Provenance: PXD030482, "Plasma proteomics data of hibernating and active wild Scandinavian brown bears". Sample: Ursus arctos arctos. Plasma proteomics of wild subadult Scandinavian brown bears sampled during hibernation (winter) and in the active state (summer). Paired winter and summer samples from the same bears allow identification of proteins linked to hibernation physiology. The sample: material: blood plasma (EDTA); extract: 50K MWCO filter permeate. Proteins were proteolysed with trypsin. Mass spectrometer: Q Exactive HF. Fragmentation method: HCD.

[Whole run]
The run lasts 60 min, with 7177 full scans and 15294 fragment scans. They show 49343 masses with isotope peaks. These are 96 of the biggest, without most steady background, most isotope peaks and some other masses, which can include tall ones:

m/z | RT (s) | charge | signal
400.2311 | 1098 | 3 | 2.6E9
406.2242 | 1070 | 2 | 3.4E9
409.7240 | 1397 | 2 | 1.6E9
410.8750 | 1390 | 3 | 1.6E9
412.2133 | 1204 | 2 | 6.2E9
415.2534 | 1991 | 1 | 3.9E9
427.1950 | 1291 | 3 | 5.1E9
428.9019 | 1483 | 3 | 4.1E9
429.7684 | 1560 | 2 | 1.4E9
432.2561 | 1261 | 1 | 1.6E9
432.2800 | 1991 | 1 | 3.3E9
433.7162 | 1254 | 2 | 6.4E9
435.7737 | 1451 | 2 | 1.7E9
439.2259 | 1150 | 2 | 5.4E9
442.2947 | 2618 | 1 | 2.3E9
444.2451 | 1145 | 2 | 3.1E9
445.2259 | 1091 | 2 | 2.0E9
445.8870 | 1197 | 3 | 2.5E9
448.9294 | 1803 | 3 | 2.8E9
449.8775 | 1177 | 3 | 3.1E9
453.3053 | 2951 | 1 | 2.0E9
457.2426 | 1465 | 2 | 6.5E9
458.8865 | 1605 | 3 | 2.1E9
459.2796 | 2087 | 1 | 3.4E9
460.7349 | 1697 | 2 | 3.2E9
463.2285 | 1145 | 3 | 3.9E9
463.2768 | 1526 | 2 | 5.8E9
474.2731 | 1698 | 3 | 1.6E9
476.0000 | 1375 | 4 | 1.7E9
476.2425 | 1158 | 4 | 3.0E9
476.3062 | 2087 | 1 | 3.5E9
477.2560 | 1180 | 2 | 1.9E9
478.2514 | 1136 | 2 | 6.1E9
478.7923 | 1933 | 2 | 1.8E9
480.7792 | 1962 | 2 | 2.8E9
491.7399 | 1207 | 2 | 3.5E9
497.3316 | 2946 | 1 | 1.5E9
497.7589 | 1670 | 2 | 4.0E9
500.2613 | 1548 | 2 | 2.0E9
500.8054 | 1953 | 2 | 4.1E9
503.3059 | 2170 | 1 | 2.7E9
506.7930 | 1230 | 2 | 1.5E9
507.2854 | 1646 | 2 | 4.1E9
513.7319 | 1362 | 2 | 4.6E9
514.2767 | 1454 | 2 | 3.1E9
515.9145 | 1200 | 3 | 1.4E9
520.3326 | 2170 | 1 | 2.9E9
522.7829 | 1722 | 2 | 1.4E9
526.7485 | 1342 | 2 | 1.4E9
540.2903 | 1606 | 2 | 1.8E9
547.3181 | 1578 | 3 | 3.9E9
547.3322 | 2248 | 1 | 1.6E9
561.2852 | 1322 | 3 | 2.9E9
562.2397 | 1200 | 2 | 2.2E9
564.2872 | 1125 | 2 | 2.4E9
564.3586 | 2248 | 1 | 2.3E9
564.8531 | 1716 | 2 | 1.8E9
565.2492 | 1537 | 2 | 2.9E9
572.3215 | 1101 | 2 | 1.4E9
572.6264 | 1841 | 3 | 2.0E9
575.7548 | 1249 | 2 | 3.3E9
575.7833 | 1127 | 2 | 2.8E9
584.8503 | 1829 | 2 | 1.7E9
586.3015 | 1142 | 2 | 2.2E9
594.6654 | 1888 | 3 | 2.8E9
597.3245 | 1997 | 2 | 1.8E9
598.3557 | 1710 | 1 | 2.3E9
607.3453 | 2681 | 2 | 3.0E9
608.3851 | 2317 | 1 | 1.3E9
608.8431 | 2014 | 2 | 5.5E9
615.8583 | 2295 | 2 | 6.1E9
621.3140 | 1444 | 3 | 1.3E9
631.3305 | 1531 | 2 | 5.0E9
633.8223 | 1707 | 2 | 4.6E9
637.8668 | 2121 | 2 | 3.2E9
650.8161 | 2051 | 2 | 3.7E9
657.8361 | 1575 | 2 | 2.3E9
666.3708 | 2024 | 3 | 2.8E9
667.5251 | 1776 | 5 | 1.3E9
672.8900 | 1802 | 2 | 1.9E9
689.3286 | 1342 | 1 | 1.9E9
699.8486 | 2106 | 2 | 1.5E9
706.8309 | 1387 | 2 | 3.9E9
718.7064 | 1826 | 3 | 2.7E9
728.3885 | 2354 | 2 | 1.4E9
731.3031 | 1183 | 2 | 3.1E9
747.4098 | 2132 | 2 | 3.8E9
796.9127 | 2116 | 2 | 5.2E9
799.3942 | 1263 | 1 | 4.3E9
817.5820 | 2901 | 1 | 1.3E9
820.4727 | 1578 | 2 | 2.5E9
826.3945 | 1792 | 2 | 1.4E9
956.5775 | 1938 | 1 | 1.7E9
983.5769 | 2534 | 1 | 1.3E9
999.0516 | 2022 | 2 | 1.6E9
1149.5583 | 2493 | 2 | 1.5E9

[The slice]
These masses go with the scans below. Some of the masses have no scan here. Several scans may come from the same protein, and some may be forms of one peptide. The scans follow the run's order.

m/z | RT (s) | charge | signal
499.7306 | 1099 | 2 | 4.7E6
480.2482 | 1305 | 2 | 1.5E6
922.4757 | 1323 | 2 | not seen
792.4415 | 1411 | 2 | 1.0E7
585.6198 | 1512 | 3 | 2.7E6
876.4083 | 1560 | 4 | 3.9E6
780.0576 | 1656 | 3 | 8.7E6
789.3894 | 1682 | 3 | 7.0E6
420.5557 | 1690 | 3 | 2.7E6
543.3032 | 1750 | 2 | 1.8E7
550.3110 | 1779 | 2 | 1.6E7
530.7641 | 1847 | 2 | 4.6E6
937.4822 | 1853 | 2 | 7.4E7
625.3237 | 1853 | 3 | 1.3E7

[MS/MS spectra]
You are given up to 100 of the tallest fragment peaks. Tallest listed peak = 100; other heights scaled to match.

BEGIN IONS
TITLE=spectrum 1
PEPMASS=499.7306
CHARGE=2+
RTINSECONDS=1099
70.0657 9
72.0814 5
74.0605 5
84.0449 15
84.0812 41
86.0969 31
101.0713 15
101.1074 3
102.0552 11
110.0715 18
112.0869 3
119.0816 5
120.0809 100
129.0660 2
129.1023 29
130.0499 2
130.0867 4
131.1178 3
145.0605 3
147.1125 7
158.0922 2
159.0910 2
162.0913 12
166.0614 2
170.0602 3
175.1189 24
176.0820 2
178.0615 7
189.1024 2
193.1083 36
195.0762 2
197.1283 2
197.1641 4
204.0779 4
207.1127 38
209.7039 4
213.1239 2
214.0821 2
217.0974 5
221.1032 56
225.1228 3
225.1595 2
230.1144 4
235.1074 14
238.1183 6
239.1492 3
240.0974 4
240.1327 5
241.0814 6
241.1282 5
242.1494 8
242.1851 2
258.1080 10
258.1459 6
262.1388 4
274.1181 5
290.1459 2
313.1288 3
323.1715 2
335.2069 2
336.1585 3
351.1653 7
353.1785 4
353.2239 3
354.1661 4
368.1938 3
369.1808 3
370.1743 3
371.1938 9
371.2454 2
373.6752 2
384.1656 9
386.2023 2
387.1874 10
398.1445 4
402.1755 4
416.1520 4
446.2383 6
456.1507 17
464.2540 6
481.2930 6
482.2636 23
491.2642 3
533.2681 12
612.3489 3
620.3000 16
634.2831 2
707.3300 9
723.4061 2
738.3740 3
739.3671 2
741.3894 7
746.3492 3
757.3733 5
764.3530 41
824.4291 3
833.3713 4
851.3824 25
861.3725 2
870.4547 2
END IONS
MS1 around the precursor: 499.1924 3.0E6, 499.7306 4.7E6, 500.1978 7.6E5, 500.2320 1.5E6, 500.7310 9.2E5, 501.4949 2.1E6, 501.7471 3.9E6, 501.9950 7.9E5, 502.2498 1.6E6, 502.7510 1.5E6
Plausible peptides:
1. FSGSSSGVDR (very strong)
Assignments: [(72.0814, "immonium V"), (112.0869, "immonium R-17"), (120.0809, "immonium F"), (158.0922, "y1-17"), (175.1189, "y1"), (207.1127, "a2"), (217.0974, "b2-18"), (235.1074, "b2"), (274.1181, "b3-18"), (290.1459, "y2"), (354.1661, "y7^2+"), (373.6752, "y8-18^2+"), (446.2383, "y4"), (533.2681, "y5"), (620.3000, "y6"), (707.3300, "y7"), (746.3492, "y8-18"), (764.3530, "y8"), (833.3713, "y9-18"), (851.3824, "y9")]

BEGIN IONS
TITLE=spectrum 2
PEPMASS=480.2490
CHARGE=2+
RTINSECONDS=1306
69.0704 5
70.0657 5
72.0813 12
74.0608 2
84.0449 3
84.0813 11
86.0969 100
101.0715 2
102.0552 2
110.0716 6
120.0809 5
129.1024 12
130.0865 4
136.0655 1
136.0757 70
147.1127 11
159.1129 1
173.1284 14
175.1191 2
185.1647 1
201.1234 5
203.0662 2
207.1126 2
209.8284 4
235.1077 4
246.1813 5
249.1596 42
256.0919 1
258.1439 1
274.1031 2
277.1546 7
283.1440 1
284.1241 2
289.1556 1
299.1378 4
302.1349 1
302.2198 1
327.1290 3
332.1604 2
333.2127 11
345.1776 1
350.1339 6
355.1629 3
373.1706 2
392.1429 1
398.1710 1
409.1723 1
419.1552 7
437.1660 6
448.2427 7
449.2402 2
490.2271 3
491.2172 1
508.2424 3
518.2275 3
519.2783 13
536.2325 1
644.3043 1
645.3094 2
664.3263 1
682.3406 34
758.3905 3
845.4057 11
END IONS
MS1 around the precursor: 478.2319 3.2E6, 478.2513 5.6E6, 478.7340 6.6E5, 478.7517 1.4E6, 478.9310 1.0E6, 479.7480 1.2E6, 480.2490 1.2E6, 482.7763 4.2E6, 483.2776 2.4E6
Plausible peptides: no reliable match

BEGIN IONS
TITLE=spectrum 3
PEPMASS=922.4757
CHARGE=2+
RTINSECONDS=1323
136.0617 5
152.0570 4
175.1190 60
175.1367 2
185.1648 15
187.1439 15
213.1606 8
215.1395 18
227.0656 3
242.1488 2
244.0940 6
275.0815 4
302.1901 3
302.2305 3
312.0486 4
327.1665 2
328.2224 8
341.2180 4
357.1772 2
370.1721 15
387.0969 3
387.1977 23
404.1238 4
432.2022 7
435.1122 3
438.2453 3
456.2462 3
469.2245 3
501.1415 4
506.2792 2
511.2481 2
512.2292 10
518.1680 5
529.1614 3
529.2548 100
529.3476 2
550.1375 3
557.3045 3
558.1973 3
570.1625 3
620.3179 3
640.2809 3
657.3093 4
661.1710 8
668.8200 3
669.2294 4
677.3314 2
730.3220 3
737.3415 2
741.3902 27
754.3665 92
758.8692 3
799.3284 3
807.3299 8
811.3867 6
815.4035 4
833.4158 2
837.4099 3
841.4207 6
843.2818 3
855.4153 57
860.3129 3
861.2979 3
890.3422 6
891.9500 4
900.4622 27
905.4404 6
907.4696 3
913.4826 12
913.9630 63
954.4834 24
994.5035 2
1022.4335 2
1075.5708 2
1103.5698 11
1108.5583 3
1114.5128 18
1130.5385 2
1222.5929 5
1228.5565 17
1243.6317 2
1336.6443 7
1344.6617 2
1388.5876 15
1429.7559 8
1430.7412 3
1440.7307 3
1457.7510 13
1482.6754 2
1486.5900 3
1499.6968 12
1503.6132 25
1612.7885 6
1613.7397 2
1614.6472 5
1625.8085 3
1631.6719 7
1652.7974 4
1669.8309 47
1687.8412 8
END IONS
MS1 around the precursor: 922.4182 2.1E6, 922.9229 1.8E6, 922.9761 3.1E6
Plausible peptides:
1. TIIYNNNNRPSGIPDR (very strong)
Assignments: [(175.1190, "y1"), (187.1439, "a2"), (215.1395, "b2"), (328.2224, "b3"), (370.1721, "y3-17"), (387.1977, "y3"), (506.2792, "y9^2+"), (557.3045, "y5"), (620.3179, "y11^2+"), (668.8200, "y12-17^2+"), (677.3314, "y12^2+"), (741.3902, "y7"), (758.8692, "y13^2+"), (815.4035, "y14^2+"), (833.4158, "b7"), (913.4826, "prec-18^2+"), (913.9630, "prec-17^2+"), (994.5035, "y9-17"), (1075.5708, "a9"), (1103.5698, "b9"), (1108.5583, "y10-17"), (1222.5929, "y11-17"), (1336.6443, "y12-17"), (1344.6617, "b12"), (1429.7559, "a13"), (1440.7307, "b13-17"), (1457.7510, "b13"), (1499.6968, "y13-17"), (1612.7885, "y14-17"), (1652.7974, "b15-17"), (1669.8309, "b15")]
Likely also present: VIQDC(cam)NC(cam)VTPQPPC(cam)R/2 at m/z 922.42, with b2 213.1606, b3 341.2180, y3 432.2022, b4 456.2462, y4 529.2548, b6 730.3220, y6 754.3665, y7 855.4153, y8 954.4834, y9 1114.5128, y10 1228.5565, y11 1388.5876, y12 1503.6132, y13 1631.6719

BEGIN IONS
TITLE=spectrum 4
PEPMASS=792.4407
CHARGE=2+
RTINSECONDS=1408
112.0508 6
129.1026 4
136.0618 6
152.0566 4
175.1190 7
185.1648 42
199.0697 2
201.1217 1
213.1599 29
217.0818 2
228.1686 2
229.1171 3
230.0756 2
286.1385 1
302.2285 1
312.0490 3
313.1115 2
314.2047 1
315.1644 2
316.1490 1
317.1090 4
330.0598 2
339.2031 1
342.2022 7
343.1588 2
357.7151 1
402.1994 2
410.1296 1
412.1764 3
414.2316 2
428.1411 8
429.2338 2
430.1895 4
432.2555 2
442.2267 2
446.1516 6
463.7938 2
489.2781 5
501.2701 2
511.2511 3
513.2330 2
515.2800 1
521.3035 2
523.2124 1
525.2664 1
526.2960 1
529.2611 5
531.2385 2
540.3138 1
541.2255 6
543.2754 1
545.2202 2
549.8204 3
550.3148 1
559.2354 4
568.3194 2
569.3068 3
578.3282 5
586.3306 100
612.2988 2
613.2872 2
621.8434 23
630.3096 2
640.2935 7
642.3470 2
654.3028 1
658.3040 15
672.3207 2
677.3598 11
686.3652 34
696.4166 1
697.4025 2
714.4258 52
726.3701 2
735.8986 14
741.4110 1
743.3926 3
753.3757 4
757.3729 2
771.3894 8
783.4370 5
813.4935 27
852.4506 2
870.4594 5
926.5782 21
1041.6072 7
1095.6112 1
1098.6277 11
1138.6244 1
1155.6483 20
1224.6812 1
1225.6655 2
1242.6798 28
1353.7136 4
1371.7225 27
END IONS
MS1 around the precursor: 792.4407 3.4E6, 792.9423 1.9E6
Plausible peptides: no peptide assigned

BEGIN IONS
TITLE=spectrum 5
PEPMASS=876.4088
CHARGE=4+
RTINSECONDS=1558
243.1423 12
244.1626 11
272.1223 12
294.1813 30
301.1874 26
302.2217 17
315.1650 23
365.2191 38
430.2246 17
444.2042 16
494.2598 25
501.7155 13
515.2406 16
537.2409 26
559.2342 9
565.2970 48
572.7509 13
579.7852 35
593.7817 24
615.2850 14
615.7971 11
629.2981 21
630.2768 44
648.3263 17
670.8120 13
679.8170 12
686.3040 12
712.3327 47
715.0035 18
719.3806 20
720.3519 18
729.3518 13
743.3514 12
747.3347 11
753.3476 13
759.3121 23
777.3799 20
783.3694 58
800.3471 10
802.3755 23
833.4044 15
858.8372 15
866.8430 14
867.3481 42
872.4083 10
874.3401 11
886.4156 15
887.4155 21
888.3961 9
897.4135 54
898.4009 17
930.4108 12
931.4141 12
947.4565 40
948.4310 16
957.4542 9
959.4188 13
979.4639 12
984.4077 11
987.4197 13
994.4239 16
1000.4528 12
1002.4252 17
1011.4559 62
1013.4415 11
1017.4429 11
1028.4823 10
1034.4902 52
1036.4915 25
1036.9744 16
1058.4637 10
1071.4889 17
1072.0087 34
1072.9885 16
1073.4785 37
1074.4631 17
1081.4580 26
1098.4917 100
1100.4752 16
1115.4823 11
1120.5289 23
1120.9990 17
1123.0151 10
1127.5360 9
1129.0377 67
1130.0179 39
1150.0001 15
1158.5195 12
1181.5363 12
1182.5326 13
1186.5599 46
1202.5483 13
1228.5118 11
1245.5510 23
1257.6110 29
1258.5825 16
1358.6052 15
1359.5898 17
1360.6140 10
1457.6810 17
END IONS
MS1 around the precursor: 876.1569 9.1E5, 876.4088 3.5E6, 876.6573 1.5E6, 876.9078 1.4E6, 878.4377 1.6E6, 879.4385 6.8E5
Plausible peptides: unidentified

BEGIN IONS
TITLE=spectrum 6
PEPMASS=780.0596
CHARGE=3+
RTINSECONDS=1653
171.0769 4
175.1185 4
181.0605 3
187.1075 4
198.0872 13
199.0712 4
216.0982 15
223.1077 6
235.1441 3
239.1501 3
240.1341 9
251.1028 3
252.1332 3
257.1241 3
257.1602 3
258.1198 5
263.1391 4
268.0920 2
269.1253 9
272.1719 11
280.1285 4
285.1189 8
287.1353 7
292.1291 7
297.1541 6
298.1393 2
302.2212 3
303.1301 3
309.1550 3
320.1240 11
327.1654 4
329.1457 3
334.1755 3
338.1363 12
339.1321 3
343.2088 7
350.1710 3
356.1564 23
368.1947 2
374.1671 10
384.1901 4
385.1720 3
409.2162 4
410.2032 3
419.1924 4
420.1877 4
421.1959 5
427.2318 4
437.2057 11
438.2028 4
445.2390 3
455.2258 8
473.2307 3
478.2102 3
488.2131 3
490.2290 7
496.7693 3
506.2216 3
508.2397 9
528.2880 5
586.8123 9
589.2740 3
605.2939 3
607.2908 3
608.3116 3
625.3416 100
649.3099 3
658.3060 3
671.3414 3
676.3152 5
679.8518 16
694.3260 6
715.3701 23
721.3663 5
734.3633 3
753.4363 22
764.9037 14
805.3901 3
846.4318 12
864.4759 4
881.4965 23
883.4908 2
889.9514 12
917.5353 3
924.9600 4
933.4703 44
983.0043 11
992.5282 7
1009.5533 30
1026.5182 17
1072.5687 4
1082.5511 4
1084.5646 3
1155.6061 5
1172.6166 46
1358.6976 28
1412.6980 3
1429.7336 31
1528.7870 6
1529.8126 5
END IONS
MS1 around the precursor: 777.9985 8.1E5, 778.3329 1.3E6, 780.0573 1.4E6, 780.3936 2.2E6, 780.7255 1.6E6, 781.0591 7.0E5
Plausible peptides:
1. ASQSVSSYVAWYQQKPGQAPR (very strong)
Assignments: [(175.1185, "y1"), (187.1075, "int SV"), (198.0872, "int SQ-18"), (216.0982, "int SQ"), (223.1077, "int SY-28"), (235.1441, "int YV-28"), (251.1028, "int SY"), (257.1241, "int QQ"), (257.1602, "int QK"), (263.1391, "int YV"), (269.1253, "b3-18"), (272.1719, "y2"), (285.1189, "int SQS-18"), (287.1353, "b3"), (292.1291, "int YQ"), (297.1541, "int QAP"), (303.1301, "int SQS"), (320.1240, "int SSY-18"), (334.1755, "int YVA"), (338.1363, "int SSY"), (343.2088, "y3"), (350.1710, "int SYV"), (356.1564, "b4-18"), (374.1671, "b4"), (420.1877, "int YQQ"), (437.2057, "int VSSY"), (445.2390, "a5"), (455.2258, "b5-18"), (473.2307, "b5"), (478.2102, "int WYQ"), (496.7693, "y9-17^2+"), (528.2880, "y5"), (586.8123, "y10^2+"), (608.3116, "y6-17"), (625.3416, "y6"), (671.3414, "y11-17^2+"), (679.8518, "y11^2+"), (715.3701, "y12^2+"), (753.4363, "y7"), (764.9037, "y13^2+"), (846.4318, "y14^2+"), (864.4759, "y8-17"), (881.4965, "y8"), (889.9514, "y15^2+"), (924.9600, "y16-17^2+"), (933.4703, "y16^2+"), (983.0043, "y17^2+"), (992.5282, "y9-17"), (1009.5533, "y9"), (1026.5182, "y18^2+"), (1172.6166, "y10"), (1358.6976, "y11"), (1412.6980, "y12-17"), (1429.7336, "y12")]

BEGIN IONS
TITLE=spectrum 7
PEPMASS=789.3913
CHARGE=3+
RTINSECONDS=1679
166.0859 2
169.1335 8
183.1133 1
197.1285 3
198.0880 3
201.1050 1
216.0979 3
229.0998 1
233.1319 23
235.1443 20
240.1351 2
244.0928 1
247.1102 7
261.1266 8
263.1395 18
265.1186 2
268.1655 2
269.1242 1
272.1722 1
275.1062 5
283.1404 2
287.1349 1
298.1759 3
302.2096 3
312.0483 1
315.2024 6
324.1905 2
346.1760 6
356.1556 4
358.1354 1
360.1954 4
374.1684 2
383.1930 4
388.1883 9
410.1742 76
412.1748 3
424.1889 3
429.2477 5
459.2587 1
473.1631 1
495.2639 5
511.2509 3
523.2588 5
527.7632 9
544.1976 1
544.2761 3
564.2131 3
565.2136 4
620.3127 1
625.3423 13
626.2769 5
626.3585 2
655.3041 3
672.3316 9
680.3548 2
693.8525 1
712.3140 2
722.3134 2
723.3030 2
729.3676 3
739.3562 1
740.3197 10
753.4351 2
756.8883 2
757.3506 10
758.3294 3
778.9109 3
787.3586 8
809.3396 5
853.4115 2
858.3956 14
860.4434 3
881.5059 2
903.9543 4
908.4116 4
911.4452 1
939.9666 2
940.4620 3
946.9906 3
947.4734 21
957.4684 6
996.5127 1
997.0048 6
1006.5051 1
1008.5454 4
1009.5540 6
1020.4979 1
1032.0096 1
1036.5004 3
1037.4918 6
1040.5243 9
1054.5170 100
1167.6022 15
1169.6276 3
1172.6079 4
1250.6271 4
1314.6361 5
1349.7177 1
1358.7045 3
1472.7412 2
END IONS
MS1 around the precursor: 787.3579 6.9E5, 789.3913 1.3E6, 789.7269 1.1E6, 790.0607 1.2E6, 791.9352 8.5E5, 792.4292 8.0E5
Plausible peptides: no confident match

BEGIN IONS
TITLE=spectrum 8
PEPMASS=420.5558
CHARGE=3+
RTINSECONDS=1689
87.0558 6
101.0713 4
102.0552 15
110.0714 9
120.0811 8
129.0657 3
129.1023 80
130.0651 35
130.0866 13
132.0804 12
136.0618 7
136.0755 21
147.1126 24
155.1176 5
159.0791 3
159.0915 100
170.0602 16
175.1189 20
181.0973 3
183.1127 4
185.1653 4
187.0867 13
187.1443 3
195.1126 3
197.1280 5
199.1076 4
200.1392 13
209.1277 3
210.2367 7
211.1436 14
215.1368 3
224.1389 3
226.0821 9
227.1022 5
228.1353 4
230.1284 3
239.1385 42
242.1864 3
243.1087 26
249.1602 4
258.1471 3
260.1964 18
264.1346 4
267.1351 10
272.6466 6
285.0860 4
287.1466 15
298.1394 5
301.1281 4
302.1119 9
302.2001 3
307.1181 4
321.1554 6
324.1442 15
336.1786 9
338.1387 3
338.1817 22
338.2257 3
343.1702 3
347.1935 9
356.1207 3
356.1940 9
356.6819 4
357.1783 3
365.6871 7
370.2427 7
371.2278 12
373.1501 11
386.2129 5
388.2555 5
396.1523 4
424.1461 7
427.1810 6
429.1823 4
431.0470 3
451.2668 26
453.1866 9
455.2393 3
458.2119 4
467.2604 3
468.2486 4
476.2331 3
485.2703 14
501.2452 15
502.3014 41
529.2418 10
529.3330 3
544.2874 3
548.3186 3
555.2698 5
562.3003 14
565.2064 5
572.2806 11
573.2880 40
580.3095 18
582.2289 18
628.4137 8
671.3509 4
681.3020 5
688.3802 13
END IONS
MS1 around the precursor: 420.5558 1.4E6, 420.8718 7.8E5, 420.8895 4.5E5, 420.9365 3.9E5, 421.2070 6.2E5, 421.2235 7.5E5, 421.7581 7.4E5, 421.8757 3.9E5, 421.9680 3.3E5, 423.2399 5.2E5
Plausible peptides:
1. AKWDAWNQLK (very strong)
Assignments: [(87.0558, "immonium N"), (101.0713, "immonium Q"), (129.1023, "y1-18"), (130.0866, "y1-17"), (147.1126, "y1"), (159.0915, "immonium W"), (183.1127, "b2-17"), (200.1392, "b2"), (242.1864, "y2-18"), (260.1964, "y2"), (336.1786, "y5-17^2+"), (356.1940, "int NQL"), (370.2427, "y3-18"), (371.2278, "y3-17"), (373.1501, "int WDA"), (388.2555, "y3"), (485.2703, "y4-17"), (501.2452, "b4"), (502.3014, "y4"), (544.2874, "a5"), (572.2806, "b5"), (671.3509, "y5-17"), (688.3802, "y5")]
Likely also present: WHEEVEIYR/3 at m/z 420.87, with y1 175.1189, b2 324.1442, y2 338.1817, y3 451.2668, b3 453.1866, y4 580.3095, b4 582.2289, b5 681.3020

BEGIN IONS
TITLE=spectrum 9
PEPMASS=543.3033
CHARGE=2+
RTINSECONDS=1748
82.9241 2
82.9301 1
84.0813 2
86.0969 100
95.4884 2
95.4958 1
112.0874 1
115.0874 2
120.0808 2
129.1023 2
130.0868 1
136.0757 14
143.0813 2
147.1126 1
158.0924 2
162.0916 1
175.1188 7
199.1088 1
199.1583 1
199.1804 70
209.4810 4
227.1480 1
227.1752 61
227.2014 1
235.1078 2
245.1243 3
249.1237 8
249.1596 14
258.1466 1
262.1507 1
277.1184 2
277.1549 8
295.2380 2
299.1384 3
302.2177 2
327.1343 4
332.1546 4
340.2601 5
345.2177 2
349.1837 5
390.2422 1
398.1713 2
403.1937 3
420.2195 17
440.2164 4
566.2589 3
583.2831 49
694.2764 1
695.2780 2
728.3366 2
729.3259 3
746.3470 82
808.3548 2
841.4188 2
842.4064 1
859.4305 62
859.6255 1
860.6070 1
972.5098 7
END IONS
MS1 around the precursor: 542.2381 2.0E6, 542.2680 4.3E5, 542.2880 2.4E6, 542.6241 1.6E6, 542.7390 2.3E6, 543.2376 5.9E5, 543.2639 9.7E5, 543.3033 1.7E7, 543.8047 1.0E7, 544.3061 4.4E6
Plausible peptides:
1. LLIYYASSR (very strong)
Assignments: [(86.0969, "immonium L/I"), (112.0874, "immonium R-17"), (136.0757, "immonium Y"), (158.0924, "y1-17"), (175.1188, "y1"), (199.1804, "a2"), (227.1752, "b2"), (235.1078, "int YA"), (245.1243, "y2-17"), (249.1596, "int IY-28"), (262.1507, "y2"), (277.1549, "int IY"), (299.1384, "int YY-28"), (327.1343, "int YY"), (332.1546, "y3-17"), (340.2601, "b3"), (349.1837, "y3"), (398.1713, "int YYA"), (403.1937, "y4-17"), (420.2195, "y4"), (440.2164, "int IYY"), (566.2589, "y5-17"), (583.2831, "y5"), (728.3366, "y6-18"), (729.3259, "y6-17"), (746.3470, "y6"), (841.4188, "y7-18"), (842.4064, "y7-17"), (859.4305, "y7"), (972.5098, "y8")]

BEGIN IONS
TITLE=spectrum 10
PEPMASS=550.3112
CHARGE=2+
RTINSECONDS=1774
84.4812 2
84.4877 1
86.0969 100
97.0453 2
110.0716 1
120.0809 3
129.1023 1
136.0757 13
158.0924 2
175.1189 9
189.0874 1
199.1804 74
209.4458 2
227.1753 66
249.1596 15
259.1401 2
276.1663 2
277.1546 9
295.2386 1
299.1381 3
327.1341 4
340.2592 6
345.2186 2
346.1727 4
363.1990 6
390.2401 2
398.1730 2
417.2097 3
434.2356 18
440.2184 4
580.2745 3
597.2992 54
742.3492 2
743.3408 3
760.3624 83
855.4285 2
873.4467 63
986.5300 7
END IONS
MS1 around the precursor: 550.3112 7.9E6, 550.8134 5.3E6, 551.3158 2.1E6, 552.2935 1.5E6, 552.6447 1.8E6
Plausible peptides: none found

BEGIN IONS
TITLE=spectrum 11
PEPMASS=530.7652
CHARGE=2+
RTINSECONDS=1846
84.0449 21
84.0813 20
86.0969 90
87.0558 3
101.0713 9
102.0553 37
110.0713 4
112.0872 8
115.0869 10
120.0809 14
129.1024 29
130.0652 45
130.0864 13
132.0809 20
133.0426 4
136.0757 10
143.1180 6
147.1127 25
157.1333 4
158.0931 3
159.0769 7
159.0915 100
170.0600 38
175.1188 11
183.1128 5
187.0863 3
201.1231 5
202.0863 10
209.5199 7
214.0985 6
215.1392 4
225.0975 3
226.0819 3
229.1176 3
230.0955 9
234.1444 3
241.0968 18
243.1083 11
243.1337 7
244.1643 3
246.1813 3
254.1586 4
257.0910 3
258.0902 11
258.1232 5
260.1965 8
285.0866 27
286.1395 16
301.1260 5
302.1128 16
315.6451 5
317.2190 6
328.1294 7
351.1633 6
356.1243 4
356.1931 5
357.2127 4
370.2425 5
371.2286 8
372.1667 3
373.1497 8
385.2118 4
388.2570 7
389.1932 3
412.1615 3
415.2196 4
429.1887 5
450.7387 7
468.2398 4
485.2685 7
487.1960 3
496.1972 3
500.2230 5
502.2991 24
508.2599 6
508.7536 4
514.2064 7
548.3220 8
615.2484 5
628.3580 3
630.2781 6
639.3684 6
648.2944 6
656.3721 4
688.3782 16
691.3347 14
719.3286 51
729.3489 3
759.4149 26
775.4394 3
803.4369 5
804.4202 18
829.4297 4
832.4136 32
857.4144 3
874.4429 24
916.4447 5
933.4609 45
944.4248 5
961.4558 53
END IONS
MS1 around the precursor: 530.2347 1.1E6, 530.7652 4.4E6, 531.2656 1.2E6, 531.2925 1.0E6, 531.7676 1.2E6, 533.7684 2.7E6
Against scan 8, the neutral mass is about 199.13 Da lighter. The peaks in common include scan 8's y1, y2, y3, y4 and y5. Moved by the same mass: scan 8's b4 to 302.1128 (b2 here), b5 to 373.1497 (b3 here).
Plausible peptides:
1. WDAWNQLK (very strong)
Assignments: [(84.0449, "immonium Q-17"), (84.0813, "immonium K-17"), (86.0969, "immonium L/I"), (87.0558, "immonium N"), (101.0713, "immonium Q"), (129.1024, "y1-18"), (130.0864, "y1-17"), (147.1127, "y1"), (159.0915, "immonium W"), (260.1965, "y2"), (302.1128, "b2"), (356.1931, "int NQL"), (370.2425, "y3-18"), (371.2286, "y3-17"), (372.1667, "int AWN"), (373.1497, "b3"), (388.2570, "y3"), (429.1887, "int WNQ"), (485.2685, "y4-17"), (487.1960, "int DAWN"), (500.2230, "int AWNQ"), (502.2991, "y4"), (688.3782, "y5"), (759.4149, "y6"), (857.4144, "y7-17"), (874.4429, "y7")]

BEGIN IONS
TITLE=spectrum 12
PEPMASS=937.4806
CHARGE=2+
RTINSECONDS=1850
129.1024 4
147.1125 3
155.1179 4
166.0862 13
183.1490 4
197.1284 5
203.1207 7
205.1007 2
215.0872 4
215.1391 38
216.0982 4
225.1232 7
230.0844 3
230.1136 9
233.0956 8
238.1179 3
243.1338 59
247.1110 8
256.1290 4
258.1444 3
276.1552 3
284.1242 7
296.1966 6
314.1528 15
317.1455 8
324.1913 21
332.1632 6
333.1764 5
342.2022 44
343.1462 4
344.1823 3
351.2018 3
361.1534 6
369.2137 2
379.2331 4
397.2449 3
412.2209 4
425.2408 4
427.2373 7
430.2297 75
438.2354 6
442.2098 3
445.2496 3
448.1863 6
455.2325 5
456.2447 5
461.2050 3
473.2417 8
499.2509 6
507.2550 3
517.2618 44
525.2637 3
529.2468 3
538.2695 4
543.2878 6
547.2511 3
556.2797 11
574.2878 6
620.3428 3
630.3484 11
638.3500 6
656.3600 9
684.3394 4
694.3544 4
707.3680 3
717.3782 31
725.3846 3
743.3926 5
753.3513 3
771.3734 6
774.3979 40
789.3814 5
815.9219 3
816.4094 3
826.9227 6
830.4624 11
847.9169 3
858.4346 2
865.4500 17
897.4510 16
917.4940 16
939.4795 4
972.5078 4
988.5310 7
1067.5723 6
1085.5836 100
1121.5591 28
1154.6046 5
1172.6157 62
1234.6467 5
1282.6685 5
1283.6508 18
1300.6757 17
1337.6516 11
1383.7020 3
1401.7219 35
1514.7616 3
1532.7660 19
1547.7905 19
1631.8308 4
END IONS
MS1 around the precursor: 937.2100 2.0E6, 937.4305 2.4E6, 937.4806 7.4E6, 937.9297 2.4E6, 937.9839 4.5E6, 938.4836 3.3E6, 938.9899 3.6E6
Plausible peptides:
1. EIVMTQSPASLSLSPGEK (very strong)
Assignments: [(129.1024, "y1-18"), (147.1125, "y1"), (205.1007, "int MT-28"), (215.1391, "a2"), (216.0982, "int QS"), (225.1232, "b2-18"), (230.1136, "int TQ"), (233.0956, "int MT"), (238.1179, "int SPA-18"), (243.1338, "b2"), (256.1290, "int SPA"), (258.1444, "y2-18"), (276.1552, "y2"), (284.1242, "int PGE"), (314.1528, "int VMT-18"), (317.1455, "int TQS"), (324.1913, "b3-18"), (332.1632, "int VMT"), (333.1764, "y3"), (342.2022, "b3"), (343.1462, "int MTQ-18"), (361.1534, "int MTQ"), (369.2137, "int PASL"), (412.2209, "y4-18"), (430.2297, "y4"), (445.2496, "a4"), (448.1863, "int MTQS"), (455.2325, "b4-18"), (456.2447, "int PASLS"), (473.2417, "b4"), (499.2509, "y5-18"), (517.2618, "y5"), (556.2797, "b5-18"), (574.2878, "b5"), (630.3484, "y6"), (684.3394, "b6-18"), (717.3782, "y7"), (771.3734, "b7-18"), (789.3814, "b7"), (830.4624, "y8"), (917.4940, "y9"), (988.5310, "y10"), (1067.5723, "y11-18"), (1085.5836, "y11"), (1154.6046, "y12-18"), (1172.6157, "y12"), (1282.6685, "y13-18"), (1283.6508, "y13-17"), (1300.6757, "y13"), (1383.7020, "y14-18"), (1401.7219, "y14"), (1514.7616, "y15-18"), (1532.7660, "y15"), (1631.8308, "y16")]

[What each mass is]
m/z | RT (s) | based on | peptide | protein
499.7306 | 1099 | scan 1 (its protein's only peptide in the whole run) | FSGSSSGVDR | Ig-like domain-containing protein (A0A452RJU0) (rests on one peptide)
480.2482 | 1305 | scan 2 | unassigned | -
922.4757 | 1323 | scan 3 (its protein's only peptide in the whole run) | TIIYNNNNRPSGIPDR | Ig-like domain-containing protein (A0A452QAA2) (rests on one peptide)
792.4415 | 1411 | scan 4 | unassigned | -
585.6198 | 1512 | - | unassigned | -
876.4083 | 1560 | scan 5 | unassigned | -
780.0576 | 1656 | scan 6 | ASQSVSSYVAWYQQKPGQAPR | a variant or close relative of Ig-like domain-containing protein (A0A452SNV2)
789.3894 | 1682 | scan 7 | unassigned | -
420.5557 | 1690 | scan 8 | AKWDAWNQLK | DBI
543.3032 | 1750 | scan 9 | LLIYYASSR | a variant or close relative of Ig-like domain-containing protein (A0A452SNV2)
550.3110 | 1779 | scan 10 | unassigned | -
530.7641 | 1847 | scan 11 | WDAWNQLK | DBI
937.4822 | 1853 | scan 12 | EIVMTQSPASLSLSPGEK | Ig-like domain-containing protein (A0A452SNV2)
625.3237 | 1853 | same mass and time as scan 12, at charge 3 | EIVMTQSPASLSLSPGEK | Ig-like domain-containing protein (A0A452SNV2)

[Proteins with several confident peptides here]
- Scans 6, 9 and 12: 3 peptides of Ig-like domain-containing protein (A0A452SNV2, Ursus americanus) or of its close relatives.
- Scans 8 and 11: 2 peptides of Acyl-CoA-binding protein (DBI, A0A452QNE4, Ursus americanus). These scans cover residues 54-63 of its 87 residues.